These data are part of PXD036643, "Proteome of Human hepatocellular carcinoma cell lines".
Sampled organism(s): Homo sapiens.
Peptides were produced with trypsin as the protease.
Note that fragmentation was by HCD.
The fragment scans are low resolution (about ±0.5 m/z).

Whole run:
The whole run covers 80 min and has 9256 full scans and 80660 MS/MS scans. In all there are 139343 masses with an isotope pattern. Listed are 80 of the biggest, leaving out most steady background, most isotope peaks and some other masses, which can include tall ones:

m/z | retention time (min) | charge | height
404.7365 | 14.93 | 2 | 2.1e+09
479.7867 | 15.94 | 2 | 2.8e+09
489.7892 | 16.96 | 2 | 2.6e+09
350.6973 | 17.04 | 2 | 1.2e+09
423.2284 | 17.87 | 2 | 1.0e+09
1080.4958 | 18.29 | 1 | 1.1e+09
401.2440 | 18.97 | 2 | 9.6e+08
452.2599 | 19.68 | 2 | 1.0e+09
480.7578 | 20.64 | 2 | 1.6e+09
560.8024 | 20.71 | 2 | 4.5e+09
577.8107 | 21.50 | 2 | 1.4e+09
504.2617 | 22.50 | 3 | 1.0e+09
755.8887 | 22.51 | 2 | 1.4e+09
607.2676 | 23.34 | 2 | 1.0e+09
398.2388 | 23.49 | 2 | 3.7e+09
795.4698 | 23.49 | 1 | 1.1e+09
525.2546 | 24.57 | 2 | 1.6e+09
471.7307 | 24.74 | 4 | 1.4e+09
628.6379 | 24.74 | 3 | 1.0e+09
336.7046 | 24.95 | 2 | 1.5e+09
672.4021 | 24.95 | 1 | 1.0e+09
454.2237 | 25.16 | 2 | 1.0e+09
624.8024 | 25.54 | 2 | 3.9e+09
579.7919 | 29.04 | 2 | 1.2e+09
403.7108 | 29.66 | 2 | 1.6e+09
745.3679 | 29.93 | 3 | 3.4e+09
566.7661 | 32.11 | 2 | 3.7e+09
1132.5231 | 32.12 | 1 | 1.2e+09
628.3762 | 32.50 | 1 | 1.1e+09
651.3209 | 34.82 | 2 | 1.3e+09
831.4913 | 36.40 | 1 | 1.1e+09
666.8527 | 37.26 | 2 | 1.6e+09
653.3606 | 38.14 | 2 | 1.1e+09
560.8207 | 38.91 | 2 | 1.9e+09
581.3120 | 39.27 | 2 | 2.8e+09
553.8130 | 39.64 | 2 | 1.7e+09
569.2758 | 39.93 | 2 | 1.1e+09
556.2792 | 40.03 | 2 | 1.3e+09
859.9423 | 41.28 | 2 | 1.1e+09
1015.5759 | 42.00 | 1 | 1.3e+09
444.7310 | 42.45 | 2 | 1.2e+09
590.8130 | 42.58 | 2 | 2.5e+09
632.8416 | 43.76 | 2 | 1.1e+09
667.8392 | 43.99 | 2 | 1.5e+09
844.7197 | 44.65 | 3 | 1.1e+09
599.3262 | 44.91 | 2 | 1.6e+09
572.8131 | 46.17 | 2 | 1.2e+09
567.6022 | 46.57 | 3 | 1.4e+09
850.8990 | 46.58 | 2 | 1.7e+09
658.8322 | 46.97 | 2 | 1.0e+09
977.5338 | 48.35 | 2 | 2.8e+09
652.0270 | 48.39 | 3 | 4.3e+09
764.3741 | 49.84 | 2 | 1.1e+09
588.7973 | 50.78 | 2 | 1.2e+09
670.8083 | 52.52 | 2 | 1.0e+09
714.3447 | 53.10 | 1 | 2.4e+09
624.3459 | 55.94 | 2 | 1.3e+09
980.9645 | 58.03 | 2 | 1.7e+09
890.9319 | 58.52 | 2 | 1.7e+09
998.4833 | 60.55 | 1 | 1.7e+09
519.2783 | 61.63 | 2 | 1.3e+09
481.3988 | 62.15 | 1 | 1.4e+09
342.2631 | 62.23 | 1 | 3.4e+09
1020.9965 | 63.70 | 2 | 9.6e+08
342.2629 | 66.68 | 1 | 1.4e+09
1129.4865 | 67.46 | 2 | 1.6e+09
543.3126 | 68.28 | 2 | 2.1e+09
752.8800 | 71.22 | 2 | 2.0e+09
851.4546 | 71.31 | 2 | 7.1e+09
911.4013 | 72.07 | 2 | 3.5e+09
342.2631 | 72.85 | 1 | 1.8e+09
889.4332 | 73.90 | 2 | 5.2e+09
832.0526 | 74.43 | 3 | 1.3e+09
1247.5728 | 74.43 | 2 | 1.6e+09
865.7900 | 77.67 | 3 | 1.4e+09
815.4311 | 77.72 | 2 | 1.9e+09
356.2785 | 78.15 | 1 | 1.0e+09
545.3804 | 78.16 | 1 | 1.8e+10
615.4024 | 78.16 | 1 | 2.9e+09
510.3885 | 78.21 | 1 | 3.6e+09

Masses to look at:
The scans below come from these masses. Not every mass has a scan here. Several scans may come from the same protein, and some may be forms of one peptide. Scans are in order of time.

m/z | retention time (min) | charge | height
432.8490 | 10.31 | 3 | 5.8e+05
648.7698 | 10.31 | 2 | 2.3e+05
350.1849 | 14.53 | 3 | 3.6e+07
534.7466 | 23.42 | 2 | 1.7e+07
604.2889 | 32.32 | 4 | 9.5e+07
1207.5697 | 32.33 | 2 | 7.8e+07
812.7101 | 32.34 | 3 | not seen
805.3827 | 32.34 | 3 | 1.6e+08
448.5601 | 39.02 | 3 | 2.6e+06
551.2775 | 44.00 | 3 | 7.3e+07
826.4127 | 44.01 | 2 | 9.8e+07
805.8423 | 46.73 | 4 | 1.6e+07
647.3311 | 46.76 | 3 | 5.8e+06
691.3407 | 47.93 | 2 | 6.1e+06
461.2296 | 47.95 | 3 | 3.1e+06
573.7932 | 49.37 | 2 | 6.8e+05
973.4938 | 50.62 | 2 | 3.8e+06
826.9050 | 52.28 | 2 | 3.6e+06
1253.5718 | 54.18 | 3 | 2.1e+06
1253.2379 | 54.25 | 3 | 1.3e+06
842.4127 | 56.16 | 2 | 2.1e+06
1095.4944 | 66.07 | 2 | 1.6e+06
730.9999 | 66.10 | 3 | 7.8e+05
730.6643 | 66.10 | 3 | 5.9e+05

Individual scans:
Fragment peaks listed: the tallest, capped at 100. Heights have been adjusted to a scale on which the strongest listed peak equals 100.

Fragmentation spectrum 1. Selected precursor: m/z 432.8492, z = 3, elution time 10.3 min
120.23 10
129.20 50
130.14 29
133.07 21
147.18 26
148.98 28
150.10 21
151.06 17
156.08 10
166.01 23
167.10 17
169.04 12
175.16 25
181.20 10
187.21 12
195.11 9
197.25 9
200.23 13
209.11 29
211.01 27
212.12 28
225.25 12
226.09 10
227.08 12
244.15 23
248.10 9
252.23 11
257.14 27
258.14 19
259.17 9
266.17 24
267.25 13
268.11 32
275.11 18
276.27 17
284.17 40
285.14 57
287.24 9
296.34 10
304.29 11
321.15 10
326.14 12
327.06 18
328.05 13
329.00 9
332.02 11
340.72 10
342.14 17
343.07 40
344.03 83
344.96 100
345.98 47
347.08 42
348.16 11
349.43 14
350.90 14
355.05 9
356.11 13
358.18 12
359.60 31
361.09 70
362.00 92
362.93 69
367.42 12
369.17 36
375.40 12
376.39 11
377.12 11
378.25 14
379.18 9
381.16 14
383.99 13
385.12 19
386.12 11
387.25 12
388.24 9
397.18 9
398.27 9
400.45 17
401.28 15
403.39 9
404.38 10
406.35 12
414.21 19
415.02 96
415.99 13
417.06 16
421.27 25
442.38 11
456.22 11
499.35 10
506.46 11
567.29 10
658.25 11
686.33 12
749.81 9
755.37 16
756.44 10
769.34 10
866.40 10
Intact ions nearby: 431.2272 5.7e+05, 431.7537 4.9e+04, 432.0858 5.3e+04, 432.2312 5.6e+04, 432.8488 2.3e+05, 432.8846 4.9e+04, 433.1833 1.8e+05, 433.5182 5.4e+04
What each peak is:
344.96 b(6)++
285.14 b(2)
129.20 y(1)-H2O
284.17 y(2)
257.14 a(2) or y(6)+++
147.18 y(1)
421.27 y(3)
356.11 b(3)
769.34 y(6)
ID: FHAGDC[Carbamidomethyl]GMHHK
Estimated confidence: 99%
Competing matches: none close
Protein: Alpha-1,6-mannosyl-glycoprotein 2-beta-N-acetylglucosaminyltransferase (MGAT2, Q10469)

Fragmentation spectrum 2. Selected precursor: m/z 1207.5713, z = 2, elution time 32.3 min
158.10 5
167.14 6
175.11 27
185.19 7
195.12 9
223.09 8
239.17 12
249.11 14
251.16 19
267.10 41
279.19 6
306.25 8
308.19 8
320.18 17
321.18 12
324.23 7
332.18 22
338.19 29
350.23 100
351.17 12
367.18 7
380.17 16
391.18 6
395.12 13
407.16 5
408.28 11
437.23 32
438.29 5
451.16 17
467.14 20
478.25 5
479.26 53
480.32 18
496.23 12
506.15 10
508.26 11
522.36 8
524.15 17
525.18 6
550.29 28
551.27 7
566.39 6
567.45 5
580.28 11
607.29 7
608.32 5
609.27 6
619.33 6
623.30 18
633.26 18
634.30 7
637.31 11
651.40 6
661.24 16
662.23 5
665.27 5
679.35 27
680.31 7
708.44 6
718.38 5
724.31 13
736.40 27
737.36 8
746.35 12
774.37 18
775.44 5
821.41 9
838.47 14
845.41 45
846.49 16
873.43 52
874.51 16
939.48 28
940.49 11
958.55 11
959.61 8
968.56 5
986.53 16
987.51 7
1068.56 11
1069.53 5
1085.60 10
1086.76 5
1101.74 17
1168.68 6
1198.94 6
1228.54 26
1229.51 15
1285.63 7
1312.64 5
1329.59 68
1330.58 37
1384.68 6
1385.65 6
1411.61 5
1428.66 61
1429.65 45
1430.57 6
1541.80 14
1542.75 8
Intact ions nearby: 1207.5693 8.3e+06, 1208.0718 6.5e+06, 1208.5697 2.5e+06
What each peak is:
350.23 b(3)
1329.59 y(11)
1428.66 y(12)
479.26 b(4)
873.43 b(8)
1429.65 y(12) M+1
845.41 a(8)
1330.58 y(11) M+1
437.23 y(3)
338.19 y(2)
939.48 y(8)
550.29 b(5)
175.11 y(1)
736.40 b(7)
679.35 b(6)
1228.54 y(10)
332.18 b(3)-H2O
623.30 y(5)
480.32 b(4) M+1
320.18 y(2)-H2O
1101.74 y(19)++
986.53 b(9)
874.51 b(8) M+1
1229.51 y(10) M+1
1541.80 y(13)
838.47 y(7)
724.31 y(6)
351.17 b(3) M+1
958.55 a(9)
1068.56 y(9)
940.49 y(8) M+1
1085.60 b(10)
821.41 y(7)-NH3
195.12 b(2)-H2O
1542.75 y(13) M+1
522.36 a(5)
737.36 b(7) M+1
680.31 b(6) M+1
987.51 b(9) M+1
185.19 a(2)
551.27 b(5) M+1
708.44 a(7)
566.39 y(4)
651.40 a(6)
1168.68 b(11)-H2O
1086.76 b(10) M+1
1069.53 y(9) M+1
665.27 y(11)++
438.29 y(3) M+1
718.38 b(7)-H2O
1312.64 y(11)-NH3
158.10 y(1)-NH3
1411.61 y(12)-NH3
ID: VLHEAEGHIVTC[Carbamidomethyl]ETNTGEVYR
Estimated confidence: 99%
Competing matches: none close
Protein: Small nuclear ribonucleoprotein Sm D3 (SNRPD3, P62318)

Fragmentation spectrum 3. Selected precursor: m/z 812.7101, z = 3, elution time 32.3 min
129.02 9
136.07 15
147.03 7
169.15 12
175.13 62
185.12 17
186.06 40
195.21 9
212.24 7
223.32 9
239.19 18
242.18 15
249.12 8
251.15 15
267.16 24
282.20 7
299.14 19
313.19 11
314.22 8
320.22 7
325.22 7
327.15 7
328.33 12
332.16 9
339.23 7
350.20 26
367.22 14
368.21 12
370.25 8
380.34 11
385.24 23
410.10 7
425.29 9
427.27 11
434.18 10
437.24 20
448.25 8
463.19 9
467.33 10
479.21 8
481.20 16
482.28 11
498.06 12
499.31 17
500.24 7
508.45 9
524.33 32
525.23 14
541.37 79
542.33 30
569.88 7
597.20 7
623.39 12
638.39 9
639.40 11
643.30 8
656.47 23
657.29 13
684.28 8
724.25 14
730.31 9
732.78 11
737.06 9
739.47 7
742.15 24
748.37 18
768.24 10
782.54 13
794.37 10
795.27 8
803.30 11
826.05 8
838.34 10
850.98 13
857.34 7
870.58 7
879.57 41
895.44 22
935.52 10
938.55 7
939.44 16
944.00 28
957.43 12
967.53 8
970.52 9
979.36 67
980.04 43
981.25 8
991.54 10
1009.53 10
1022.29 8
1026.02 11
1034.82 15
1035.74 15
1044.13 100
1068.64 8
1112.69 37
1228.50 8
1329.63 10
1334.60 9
What each peak is: none made
ID: no peptide assigned

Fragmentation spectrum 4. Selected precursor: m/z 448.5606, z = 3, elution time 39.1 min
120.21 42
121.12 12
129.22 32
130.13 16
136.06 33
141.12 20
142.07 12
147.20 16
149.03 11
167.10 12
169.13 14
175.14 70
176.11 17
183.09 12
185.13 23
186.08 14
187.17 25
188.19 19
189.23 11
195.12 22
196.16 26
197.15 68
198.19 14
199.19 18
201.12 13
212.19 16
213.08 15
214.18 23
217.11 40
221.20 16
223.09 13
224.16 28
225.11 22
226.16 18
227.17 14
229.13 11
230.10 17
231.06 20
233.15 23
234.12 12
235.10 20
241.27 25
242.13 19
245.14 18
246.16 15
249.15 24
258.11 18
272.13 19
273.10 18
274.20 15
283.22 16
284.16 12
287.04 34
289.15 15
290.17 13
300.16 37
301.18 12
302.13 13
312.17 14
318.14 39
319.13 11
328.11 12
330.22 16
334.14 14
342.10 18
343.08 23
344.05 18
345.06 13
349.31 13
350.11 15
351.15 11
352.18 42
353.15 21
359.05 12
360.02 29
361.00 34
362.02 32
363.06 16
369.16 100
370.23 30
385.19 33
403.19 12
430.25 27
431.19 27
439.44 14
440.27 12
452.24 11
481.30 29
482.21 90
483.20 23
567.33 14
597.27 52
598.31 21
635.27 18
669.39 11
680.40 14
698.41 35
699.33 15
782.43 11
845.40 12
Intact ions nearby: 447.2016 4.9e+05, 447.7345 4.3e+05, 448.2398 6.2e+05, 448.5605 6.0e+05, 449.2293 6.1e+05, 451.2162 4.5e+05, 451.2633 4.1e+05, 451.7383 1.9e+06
What each peak is:
369.16 y(3)
482.21 y(4)
175.14 y(1)
597.27 y(5)
120.21 Imm-F
352.18 b(3)-H2O or y(3)-NH3
698.41 y(6)
224.16 b(2)-H2O
214.18 a(2)
483.20 y(4) M+1
598.31 y(5) M+1
699.33 y(6) M+1
312.17 y(2)
845.40 y(7)
ID: QLQEFTDLGHR
Estimated confidence: 99%
Competing matches: none close
Protein: Protein phosphatase 1 regulatory subunit 37 (PPP1R37, O75864)

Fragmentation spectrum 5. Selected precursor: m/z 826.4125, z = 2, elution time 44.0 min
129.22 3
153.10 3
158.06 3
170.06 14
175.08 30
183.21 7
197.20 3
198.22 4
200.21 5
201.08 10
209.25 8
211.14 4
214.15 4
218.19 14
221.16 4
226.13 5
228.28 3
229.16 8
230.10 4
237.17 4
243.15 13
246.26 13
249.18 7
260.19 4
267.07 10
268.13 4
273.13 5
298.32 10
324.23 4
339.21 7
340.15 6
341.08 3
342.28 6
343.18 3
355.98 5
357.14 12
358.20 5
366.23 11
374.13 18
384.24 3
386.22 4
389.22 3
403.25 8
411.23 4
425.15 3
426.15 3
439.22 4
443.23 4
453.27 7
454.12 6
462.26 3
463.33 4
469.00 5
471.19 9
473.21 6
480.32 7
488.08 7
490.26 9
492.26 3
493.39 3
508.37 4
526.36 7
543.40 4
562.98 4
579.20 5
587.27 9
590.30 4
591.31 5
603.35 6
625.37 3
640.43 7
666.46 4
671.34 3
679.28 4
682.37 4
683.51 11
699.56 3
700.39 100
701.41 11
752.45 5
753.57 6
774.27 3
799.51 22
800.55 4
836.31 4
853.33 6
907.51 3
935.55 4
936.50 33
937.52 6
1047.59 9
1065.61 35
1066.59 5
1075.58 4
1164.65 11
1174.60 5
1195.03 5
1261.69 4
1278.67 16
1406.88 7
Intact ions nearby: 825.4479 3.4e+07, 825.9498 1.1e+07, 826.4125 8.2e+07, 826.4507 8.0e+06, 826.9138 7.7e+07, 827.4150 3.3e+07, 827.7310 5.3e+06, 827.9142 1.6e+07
What each peak is:
700.39 y(6)
1065.61 y(9)
936.50 y(8)
175.08 y(1)
799.51 y(7)
374.13 b(3)
1278.67 y(11)
218.19 a(2)
246.26 b(2)
357.14 b(3)-NH3
1164.65 y(10)
701.41 y(6) M+1
587.27 b(5)
1047.59 y(9)-H2O
471.19 b(4)-NH3
490.26 y(4)
229.16 b(2)-NH3
403.25 y(3)
937.52 y(8) M+1
603.35 y(5)
853.33 b(7)
473.21 y(4)-NH3
1066.59 y(9) M+1
273.13 y(2)-NH3
1261.69 y(11)-NH3
682.37 y(6)-H2O
386.22 y(3)-NH3
836.31 b(7)-NH3
800.55 y(7) M+1
158.06 y(1)-NH3
ID: NMQNVEHVPLSLDR
Estimated confidence: 99%
Competing matches: none close
Protein: Proteasome subunit beta type-1 (PSMB1, P20618)

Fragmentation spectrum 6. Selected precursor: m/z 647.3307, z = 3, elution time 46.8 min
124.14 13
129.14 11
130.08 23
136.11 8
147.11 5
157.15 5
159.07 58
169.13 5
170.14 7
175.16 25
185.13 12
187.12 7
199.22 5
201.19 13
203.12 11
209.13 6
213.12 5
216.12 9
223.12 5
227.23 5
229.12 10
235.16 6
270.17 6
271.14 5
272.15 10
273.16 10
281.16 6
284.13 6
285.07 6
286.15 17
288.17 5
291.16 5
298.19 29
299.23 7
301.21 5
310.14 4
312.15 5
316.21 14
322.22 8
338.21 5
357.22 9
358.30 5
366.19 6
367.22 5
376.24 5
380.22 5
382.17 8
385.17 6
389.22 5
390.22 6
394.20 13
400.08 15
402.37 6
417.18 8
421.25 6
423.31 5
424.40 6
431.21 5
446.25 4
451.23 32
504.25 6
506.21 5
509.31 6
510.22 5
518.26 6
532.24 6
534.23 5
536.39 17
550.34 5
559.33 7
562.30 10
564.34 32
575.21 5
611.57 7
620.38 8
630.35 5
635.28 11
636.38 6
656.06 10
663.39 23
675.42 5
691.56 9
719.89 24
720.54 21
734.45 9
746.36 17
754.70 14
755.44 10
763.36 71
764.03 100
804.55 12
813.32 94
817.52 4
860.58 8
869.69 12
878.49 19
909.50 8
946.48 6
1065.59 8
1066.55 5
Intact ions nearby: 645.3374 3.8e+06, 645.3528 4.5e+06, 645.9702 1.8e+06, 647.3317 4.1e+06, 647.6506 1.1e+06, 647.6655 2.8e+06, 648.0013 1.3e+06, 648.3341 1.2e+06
What each peak is:
813.32 y(15)++
763.36 y(14)++
298.19 b(3)-H2O
175.16 y(1)
719.89 y(13)++
316.21 b(3)
185.13 b(2)-H2O
869.69 y(16)++
203.12 b(2)
656.06 y(11)++
562.30 b(11)++
691.56 y(12)++ or b(13)++
620.38 y(10)++
946.48 y(8)
630.35 b(7)
817.52 y(7)
446.25 y(4)
ID: DSLVSGAAHREEELSALR
Estimated confidence: 99%
Competing matches: none close
Protein: Huntingtin-interacting protein 1 (HIP1, O00291)

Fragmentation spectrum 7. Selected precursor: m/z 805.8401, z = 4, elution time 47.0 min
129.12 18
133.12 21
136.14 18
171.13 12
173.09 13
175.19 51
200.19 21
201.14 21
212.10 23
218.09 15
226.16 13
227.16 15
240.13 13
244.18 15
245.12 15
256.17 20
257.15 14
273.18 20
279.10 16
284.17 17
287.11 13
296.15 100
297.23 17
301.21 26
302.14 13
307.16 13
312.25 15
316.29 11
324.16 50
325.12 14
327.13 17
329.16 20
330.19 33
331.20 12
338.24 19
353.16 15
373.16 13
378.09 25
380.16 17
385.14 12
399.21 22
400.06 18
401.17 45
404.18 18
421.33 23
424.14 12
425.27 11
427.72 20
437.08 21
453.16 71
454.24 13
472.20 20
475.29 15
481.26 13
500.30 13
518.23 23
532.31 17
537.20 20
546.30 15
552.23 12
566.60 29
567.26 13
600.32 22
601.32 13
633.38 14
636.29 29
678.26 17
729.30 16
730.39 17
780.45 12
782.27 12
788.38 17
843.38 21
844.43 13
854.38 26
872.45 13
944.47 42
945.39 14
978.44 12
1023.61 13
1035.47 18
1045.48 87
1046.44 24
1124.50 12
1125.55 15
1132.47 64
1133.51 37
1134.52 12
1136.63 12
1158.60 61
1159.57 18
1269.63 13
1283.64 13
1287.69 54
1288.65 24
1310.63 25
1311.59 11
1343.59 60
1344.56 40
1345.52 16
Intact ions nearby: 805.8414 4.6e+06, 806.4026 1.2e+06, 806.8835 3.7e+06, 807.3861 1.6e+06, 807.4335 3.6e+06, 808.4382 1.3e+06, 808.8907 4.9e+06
What each peak is:
1132.47 y(9)
175.19 y(1)
944.47 y(16)-H2O++
1133.51 y(9) M+1
854.38 b(11)-H2O
1310.63 b(28)++
256.17 b(3)
472.20 y(3)
1035.47 y(8)
730.39 y(5)
380.16 b(5)-H2O
327.13 b(4)
312.25 y(2)
1125.55 b(14)-H2O
872.45 b(11)
481.26 b(6)-H2O
171.13 a(2)
552.23 b(7)-H2O
978.44 y(7)
ID: TPGAATASASGAAEDGAC[Carbamidomethyl]GC[Carbamidomethyl]LPN[Deamidated]PGTFEEC[Carbamidomethyl]HR
Estimated confidence: 50%
Competing matches: TPGAATASASGAAEDGAC[Carbamidomethyl]GC[Carbamidomethyl]LPNPGTFEEC[Carbamidomethyl]HR picked at isotope +1, probability 35%
Either deamidation, or the instrument picked a heavier isotope.
Protein: Mitochondrial import receptor subunit TOM40 homolog (TOMM40, O96008)

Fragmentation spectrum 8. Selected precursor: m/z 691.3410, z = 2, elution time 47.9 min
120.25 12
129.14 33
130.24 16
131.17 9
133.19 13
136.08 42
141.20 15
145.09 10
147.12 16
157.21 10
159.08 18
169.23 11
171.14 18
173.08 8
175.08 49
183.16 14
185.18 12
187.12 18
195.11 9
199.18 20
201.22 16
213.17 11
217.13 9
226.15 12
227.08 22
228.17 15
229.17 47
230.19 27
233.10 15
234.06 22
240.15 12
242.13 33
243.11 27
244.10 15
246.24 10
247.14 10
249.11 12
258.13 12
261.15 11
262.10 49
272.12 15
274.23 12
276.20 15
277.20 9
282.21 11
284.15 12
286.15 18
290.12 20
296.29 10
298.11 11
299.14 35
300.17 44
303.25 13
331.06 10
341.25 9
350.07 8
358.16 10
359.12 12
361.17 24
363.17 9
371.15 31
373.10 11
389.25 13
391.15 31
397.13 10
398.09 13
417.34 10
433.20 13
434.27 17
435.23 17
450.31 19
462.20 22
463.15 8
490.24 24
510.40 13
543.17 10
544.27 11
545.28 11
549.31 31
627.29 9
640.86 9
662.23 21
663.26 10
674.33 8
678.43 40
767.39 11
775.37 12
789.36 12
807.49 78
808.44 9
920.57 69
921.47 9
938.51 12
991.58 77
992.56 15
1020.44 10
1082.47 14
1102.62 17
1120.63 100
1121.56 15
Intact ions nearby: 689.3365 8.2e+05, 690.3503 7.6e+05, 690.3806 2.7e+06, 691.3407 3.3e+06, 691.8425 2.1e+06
What each peak is:
1120.63 y(9)
807.49 y(6)
991.58 y(8)
920.57 y(7)
175.08 y(1)
262.10 b(2)
678.43 y(5)
391.15 b(3)
549.31 y(4)
462.20 b(4)
234.06 a(2)
450.31 y(3)
1102.62 y(9)-H2O
1121.56 y(9) M+1
992.56 y(8) M+1
303.25 y(2)
120.25 Imm-F
373.10 b(3)-H2O
921.47 y(7) M+1
363.17 a(3)
640.86 y(10)++
808.44 y(6) M+1
463.15 b(4) M+1
ID: TC[Carbamidomethyl]EALEEVFKR
Estimated confidence: 99%
Competing matches: none close
Protein: Protein phosphatase 1 regulatory subunit 37 (PPP1R37, O75864)

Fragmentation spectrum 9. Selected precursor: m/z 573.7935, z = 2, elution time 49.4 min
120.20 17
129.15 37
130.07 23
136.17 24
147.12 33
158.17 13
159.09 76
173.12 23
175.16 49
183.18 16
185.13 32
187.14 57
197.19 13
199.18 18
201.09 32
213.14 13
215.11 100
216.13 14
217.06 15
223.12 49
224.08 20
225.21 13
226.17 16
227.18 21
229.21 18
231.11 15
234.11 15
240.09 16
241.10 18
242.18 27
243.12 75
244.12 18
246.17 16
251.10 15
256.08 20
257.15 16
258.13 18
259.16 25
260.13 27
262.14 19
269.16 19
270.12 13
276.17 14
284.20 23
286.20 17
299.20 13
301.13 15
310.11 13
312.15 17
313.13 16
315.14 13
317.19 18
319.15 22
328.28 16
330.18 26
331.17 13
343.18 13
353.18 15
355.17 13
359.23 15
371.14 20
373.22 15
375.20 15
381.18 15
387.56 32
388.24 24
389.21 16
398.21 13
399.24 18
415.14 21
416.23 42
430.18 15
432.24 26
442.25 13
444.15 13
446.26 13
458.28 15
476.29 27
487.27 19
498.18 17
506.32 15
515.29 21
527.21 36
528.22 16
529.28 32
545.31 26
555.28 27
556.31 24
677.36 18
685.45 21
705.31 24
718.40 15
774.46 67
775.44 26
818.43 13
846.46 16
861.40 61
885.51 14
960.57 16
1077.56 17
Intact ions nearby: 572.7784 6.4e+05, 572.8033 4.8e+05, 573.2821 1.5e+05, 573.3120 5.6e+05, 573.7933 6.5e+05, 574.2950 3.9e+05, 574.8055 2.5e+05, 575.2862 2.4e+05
What each peak is:
159.09 a(2)
861.40 y(8)
187.14 b(2)
129.15 y(1)-H2O
147.12 y(1)
432.24 y(4)
545.31 y(5)
705.31 y(6)
319.15 y(3)
262.14 y(2)
258.13 a(3)
286.20 b(3)
960.57 y(9)
301.13 y(3)-H2O
353.18 y(6)++
885.51 b(9)
442.25 b(5)
343.18 b(4)
315.14 a(4)
ID: DAVGVC[Carbamidomethyl]LLGDK
Estimated confidence: 99%
Competing matches: none close
Protein: Kelch-like protein 5 (KLHL5, Q96PQ7)

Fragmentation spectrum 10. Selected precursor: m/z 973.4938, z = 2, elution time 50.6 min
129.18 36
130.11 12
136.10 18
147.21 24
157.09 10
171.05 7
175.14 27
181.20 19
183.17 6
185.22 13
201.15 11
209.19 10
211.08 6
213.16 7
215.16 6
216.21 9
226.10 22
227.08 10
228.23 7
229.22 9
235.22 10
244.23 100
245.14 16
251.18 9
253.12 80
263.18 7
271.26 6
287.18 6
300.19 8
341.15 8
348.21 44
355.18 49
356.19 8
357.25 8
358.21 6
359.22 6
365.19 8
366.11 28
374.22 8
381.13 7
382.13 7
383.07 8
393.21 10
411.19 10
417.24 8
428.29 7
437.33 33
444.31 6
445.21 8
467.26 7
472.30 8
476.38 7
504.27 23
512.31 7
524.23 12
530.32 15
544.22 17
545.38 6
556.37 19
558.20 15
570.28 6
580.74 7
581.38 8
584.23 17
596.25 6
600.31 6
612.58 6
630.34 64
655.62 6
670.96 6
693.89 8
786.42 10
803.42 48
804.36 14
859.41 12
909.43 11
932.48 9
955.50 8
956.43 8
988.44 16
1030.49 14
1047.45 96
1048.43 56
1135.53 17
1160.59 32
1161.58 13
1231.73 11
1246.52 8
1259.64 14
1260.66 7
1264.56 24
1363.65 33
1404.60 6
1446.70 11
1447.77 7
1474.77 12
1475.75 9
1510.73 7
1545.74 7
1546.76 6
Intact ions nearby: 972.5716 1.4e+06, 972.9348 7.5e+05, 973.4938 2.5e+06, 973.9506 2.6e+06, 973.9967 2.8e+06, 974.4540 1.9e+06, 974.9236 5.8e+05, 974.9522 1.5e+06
What each peak is:
244.23 y(2)
1047.45 b(9)
1048.43 b(9) M+1
355.18 y(3)-H2O
803.42 b(7)
129.18 a(1)
1160.59 b(10)
147.21 y(1)
504.27 b(4)
226.10 y(2)-H2O
584.23 b(5)-NH3
804.36 b(7) M+1
1259.64 b(11)
1030.49 b(9)-NH3
1161.58 b(10) M+1
524.23 b(9)++
1474.77 b(14)
1446.70 a(14)
786.42 y(8) or b(7)-NH3
932.48 b(8)
1475.75 b(14) M+1
357.25 b(3)
472.30 y(4)
1545.74 a(15)
476.38 a(4)
1260.66 b(11) M+1
600.31 y(6)
ID: RVTFPSDEDIVSGAVEPK
Estimated confidence: 99%
Competing matches: none close
Protein: Protein phosphatase 1 regulatory subunit 37 (PPP1R37, O75864)

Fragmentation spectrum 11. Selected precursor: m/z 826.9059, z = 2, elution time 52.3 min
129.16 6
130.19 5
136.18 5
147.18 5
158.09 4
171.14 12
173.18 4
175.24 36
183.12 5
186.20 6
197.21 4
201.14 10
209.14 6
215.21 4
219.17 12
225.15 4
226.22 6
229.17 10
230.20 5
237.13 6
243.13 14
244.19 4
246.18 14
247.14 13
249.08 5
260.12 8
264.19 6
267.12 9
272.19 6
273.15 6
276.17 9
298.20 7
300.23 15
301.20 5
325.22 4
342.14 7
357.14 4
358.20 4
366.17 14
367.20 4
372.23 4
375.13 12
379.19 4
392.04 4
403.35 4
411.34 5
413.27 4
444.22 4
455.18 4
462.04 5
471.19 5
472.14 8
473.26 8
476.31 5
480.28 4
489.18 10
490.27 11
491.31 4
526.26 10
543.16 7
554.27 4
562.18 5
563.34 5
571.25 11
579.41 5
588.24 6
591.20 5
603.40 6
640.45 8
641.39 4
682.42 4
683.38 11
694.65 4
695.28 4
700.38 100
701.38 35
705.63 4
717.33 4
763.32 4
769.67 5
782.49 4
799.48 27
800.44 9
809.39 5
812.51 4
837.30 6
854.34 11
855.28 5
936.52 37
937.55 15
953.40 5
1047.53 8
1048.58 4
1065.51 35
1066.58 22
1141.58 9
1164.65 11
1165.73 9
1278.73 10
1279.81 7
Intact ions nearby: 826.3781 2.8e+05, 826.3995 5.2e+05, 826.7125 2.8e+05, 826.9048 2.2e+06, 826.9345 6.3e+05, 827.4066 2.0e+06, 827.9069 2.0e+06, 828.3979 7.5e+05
Relative to scan 5, this peptide measures about 0.99 Da heavier. Recurring here: scan 5's y(4), y(5), y(6), y(7), y(8), y(9), y(10) and y(11).
What each peak is:
700.38 y(6)
936.52 y(8)
175.24 y(1)
701.38 y(6) M+1
1065.51 y(9)
799.48 y(7)
1066.58 y(9) M+1
937.55 y(8) M+1
219.17 a(2)
375.13 b(3)
683.38 y(6)-NH3
1164.65 y(10)
571.25 b(5)-NH3
490.27 y(4)
854.34 b(7)
229.17 b(2)-H2O
1278.73 y(11)
489.18 b(4)
800.44 y(7) M+1
1165.73 y(10) M+1
472.14 b(4)-NH3
1047.53 y(9)-H2O
1279.81 y(11) M+1
273.15 y(2)-NH3
588.24 b(5)
272.19 y(2)-H2O
837.30 b(7)-NH3
603.40 y(5)
471.19 b(4)-H2O
953.40 b(8)
855.28 b(7) M+1
158.09 y(1)-NH3
782.49 y(7)-NH3
491.31 y(4) M+1
357.14 b(3)-H2O
717.33 b(6)
403.35 y(3)
ID: N[Deamidated]MQNVEHVPLSLDR
Estimated confidence: 70%
Competing matches: NMQ[Deamidated]NVEHVPLSLDR, probability 20%
Too few site-determining ions to place the modification firmly.
Protein: Proteasome subunit beta type-1 (PSMB1, P20618)

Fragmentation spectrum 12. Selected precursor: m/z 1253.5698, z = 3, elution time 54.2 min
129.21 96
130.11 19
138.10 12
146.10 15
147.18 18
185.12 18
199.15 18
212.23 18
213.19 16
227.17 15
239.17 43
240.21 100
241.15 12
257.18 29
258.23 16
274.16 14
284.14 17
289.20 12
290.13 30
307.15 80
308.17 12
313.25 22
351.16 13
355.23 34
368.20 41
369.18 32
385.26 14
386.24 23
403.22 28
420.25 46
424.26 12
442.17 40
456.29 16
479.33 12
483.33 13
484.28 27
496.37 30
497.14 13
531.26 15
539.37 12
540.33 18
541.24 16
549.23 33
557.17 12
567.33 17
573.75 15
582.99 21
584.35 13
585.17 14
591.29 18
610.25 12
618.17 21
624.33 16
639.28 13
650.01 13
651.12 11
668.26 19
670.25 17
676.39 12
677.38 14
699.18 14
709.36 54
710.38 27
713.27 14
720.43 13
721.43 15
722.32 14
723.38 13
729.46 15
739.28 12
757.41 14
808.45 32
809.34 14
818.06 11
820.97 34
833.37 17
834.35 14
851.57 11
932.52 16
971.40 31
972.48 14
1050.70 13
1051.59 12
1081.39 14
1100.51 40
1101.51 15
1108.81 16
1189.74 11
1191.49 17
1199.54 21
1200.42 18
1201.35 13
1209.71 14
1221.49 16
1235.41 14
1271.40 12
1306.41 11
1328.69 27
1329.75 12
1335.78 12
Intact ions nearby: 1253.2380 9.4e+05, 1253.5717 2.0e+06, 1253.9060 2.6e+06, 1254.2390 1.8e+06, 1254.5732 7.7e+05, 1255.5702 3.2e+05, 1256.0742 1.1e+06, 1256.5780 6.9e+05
What each peak is:
129.21 y(1)-H2O or b(2)++
307.15 y(2)
709.36 y(5)
420.25 y(3)
239.17 b(2)-H2O
368.20 b(3)-H2O
1100.51 y(8)
820.97 y(13)++
355.23 y(5)++
549.23 y(4)
808.45 y(6)
971.40 y(7)
290.13 y(2)-NH3
257.18 b(2)
403.22 y(3)-NH3
1328.69 y(10)
710.38 y(5) M+1
386.24 b(3)
1199.54 y(9)
1200.42 y(9) M+1
147.18 y(1)
1101.51 y(8) M+1
531.26 y(4)-H2O
809.34 y(6) M+1
972.48 y(7) M+1
1050.70 y(18)++ or b(21)-H2O++
289.20 y(2)-H2O
ID: QQEKPEGAETTAATTN[Deamidated]GSLSDPSKEVEYVC[Carbamidomethyl]ELC[Carbamidomethyl]K picked at isotope +1
Estimated confidence: 90%
Competing matches: none close
Protein: LIM and cysteine-rich domains protein 1 (LMCD1, Q9NZU5)

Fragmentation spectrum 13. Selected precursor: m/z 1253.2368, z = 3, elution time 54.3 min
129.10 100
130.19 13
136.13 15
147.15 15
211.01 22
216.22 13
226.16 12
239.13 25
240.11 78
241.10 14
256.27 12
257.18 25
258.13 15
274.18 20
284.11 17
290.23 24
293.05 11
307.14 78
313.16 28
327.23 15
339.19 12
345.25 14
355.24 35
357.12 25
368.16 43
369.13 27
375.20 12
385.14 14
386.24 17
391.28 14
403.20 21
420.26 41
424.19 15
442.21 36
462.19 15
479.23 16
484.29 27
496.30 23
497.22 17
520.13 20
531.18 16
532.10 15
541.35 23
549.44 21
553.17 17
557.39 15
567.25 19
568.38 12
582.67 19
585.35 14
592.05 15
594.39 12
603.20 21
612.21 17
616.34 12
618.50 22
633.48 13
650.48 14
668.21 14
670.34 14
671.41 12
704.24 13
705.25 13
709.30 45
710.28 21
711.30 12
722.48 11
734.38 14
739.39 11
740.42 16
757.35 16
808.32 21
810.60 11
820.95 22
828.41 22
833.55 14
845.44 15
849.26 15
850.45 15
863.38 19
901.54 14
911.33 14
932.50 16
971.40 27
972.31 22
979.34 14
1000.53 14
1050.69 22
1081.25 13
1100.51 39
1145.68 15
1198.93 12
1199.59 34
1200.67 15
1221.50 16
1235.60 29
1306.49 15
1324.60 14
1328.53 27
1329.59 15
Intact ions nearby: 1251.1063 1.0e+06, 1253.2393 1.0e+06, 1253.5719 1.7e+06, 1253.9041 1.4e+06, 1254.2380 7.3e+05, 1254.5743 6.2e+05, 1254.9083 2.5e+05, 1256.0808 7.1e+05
What each peak is:
129.10 y(1)-H2O
240.11 b(2)-NH3
307.14 y(2)
709.30 y(5)
368.16 b(3)-H2O
420.26 y(3)
1100.51 y(8)
355.24 y(5)++
1199.59 y(9) or b(11)
1328.53 y(10)
971.40 y(7)
239.13 b(2)-H2O
257.18 b(2)
496.30 b(4)-H2O
1050.69 y(18)++ or b(21)-H2O++
549.44 y(4)
710.28 y(5) M+1
403.20 y(3)-NH3
808.32 y(6)
386.24 b(3)
740.42 b(6)
147.15 y(1)
136.13 Imm-Y
850.45 b(8)-H2O
1329.59 y(10) M+1
1324.60 b(13)-NH3
ID: QQEKPEGAETTAATTN[Deamidated]GSLSDPSKEVEYVC[Carbamidomethyl]ELC[Carbamidomethyl]K
Estimated confidence: 85%
Competing matches: none close
Protein: LIM and cysteine-rich domains protein 1 (LMCD1, Q9NZU5)

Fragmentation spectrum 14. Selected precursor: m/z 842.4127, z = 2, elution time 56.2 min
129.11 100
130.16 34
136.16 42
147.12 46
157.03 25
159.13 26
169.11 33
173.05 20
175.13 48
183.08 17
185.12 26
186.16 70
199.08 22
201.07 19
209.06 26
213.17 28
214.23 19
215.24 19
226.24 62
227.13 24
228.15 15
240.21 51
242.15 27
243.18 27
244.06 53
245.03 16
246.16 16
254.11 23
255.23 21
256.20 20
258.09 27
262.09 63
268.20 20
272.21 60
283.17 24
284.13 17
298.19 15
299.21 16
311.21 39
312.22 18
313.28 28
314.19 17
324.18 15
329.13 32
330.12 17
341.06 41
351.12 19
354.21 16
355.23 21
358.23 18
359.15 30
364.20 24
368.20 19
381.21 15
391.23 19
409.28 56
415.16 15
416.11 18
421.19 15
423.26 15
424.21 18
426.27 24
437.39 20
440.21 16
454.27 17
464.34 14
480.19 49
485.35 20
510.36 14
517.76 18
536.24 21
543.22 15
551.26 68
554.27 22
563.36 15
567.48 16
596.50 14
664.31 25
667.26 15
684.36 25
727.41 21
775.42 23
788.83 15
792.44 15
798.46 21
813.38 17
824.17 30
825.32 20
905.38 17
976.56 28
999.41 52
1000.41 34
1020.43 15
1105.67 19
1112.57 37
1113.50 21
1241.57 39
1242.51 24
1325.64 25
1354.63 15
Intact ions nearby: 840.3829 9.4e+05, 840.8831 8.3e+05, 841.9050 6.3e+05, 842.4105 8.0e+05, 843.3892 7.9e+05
What each peak is:
129.11 b(2)
262.09 y(2)
244.06 y(2)-H2O
147.12 y(1)
136.16 Imm-Y
311.21 b(4)-H2O
1112.57 y(10)
329.13 b(4)
242.15 b(3)
554.27 y(4) or b(6)-H2O
536.24 y(4)-H2O
1113.50 y(10) M+1
485.35 b(5)
391.23 y(3)
792.44 y(7)-H2O
ID: AGISRSSSQGKAYEN[Deamidated]K
Estimated confidence: 95%
Competing matches: none close
Protein: Zinc finger protein 22 (ZNF22, P17026)

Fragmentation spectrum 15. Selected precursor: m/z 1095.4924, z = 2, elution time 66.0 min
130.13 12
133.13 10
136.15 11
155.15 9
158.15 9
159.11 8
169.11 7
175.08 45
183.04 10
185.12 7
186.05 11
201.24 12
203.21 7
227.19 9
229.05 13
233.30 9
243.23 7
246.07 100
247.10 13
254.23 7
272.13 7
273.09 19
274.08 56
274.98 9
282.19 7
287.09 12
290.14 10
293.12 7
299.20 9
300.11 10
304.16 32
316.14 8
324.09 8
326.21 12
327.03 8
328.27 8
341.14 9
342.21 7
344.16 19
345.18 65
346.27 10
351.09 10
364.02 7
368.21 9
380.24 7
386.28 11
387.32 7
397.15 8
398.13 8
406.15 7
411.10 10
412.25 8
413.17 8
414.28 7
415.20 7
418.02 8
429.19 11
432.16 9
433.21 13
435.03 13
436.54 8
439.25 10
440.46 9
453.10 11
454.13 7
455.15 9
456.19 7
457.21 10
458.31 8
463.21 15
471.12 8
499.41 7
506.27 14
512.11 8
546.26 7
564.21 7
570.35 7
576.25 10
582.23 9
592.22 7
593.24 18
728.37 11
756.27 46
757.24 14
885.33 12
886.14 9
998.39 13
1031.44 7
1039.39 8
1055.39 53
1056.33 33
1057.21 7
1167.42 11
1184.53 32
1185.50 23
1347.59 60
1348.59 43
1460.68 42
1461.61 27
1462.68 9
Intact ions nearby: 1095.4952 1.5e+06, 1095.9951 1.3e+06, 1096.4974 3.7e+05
What each peak is:
246.07 a(2)
345.18 b(3)
1347.59 y(10)
274.08 b(2)
1055.39 y(8)
756.27 y(5)
175.08 y(1)
1348.59 y(10) M+1
1460.68 y(11)
1056.33 y(8) M+1
1184.53 y(9)
304.16 y(2)
1461.61 y(11) M+1
1185.50 y(9) M+1
593.24 y(4)
757.24 y(5) M+1
998.39 y(7)
433.21 y(3)
287.09 y(2)-NH3
885.33 y(6)
1167.42 y(9)-NH3
136.15 Imm-Y
576.25 y(4)-NH3
133.13 a(1)
158.15 y(1)-NH3
432.16 b(4)
471.12 b(5)-H2O
ID: C[Carbamidomethyl]LASGQILYEGLEYC[Carbamidomethyl]EER
Estimated confidence: 99%
Competing matches: none close
Protein: Protein ELYS (AHCTF1, Q8WYP5)

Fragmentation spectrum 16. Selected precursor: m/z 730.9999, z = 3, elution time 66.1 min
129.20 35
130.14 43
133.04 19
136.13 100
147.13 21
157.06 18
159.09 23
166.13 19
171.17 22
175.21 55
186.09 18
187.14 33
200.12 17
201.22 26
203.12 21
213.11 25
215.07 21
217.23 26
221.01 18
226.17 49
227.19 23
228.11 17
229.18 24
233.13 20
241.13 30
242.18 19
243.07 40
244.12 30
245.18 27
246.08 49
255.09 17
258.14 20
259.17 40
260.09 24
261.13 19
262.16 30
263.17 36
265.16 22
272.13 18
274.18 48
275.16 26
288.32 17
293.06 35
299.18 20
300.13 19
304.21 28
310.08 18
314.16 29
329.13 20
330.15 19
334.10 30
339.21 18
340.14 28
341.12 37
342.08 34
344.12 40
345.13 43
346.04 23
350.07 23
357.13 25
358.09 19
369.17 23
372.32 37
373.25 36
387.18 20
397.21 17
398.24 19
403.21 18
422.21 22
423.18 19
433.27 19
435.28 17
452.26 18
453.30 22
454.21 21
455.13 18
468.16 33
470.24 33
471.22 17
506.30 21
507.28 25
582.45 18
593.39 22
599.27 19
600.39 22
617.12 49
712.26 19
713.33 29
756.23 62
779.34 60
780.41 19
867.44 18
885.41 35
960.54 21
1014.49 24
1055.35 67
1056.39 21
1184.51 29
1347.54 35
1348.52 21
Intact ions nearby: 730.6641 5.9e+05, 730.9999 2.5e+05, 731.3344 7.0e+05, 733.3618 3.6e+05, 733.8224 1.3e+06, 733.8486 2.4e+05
What each peak is:
136.13 Imm-Y
1055.35 y(8)
756.23 y(5)
175.21 y(1)
246.08 a(2)
617.12 b(6)
274.18 b(2)
345.13 b(3)
885.41 y(6)
1347.54 y(10)
713.33 b(7)-NH3
1184.51 y(9)
304.21 y(2)
1056.39 y(8) M+1
1348.52 y(10) M+1
599.27 b(6)-H2O
712.26 b(7)-H2O
133.04 a(1)
433.27 y(3)
157.06 y(1)-H2O
ID: C[Carbamidomethyl]LASGQILYEGLEYC[Carbamidomethyl]EER picked at isotope +1
Estimated confidence: 99%
Competing matches: none close
Protein: Protein ELYS (AHCTF1, Q8WYP5)

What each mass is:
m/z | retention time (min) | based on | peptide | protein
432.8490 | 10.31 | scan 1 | FHAGDC[Carbamidomethyl]GMHHK | MGAT2
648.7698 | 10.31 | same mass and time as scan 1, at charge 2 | FHAGDC[Carbamidomethyl]GMHHK | MGAT2
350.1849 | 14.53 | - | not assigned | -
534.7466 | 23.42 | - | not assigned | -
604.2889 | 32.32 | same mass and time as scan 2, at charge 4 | VLHEAEGHIVTC[Carbamidomethyl]ETNTGEVYR | SNRPD3
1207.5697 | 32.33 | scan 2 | VLHEAEGHIVTC[Carbamidomethyl]ETNTGEVYR | SNRPD3
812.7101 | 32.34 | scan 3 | not assigned | -
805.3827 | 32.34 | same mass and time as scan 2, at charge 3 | VLHEAEGHIVTC[Carbamidomethyl]ETNTGEVYR | SNRPD3
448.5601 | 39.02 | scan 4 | QLQEFTDLGHR | PPP1R37
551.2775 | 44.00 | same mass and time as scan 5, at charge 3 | NMQNVEHVPLSLDR | PSMB1
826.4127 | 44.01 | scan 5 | NMQNVEHVPLSLDR | PSMB1
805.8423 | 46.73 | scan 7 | TPGAATASASGAAEDGAC[Carbamidomethyl]GC[Carbamidomethyl]LPN[Deamidated]PGTFEEC[Carbamidomethyl]HR (uncertain) | TOMM40
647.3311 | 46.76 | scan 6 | DSLVSGAAHREEELSALR | HIP1
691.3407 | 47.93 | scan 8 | TC[Carbamidomethyl]EALEEVFKR | PPP1R37
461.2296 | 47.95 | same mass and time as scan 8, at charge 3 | TC[Carbamidomethyl]EALEEVFKR | PPP1R37
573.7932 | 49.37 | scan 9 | DAVGVC[Carbamidomethyl]LLGDK | KLHL5
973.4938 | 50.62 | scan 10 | RVTFPSDEDIVSGAVEPK | PPP1R37
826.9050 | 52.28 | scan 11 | N[Deamidated]MQNVEHVPLSLDR (site uncertain) | PSMB1
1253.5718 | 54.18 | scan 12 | QQEKPEGAETTAATTN[Deamidated]GSLSDPSKEVEYVC[Carbamidomethyl]ELC[Carbamidomethyl]K picked at isotope +1 | LMCD1
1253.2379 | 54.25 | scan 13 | QQEKPEGAETTAATTN[Deamidated]GSLSDPSKEVEYVC[Carbamidomethyl]ELC[Carbamidomethyl]K | LMCD1
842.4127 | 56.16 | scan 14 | AGISRSSSQGKAYEN[Deamidated]K | ZNF22
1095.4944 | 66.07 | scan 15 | C[Carbamidomethyl]LASGQILYEGLEYC[Carbamidomethyl]EER | AHCTF1
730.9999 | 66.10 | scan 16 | C[Carbamidomethyl]LASGQILYEGLEYC[Carbamidomethyl]EER picked at isotope +1 | AHCTF1
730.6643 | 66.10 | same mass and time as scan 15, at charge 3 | C[Carbamidomethyl]LASGQILYEGLEYC[Carbamidomethyl]EER | AHCTF1

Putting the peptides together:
- Scans 4, 8 and 10: 3 peptides of Protein phosphatase 1 regulatory subunit 37 (PPP1R37, O75864). These scans cover residues 45-62, 98-108 and 123-133 of its 691 residues.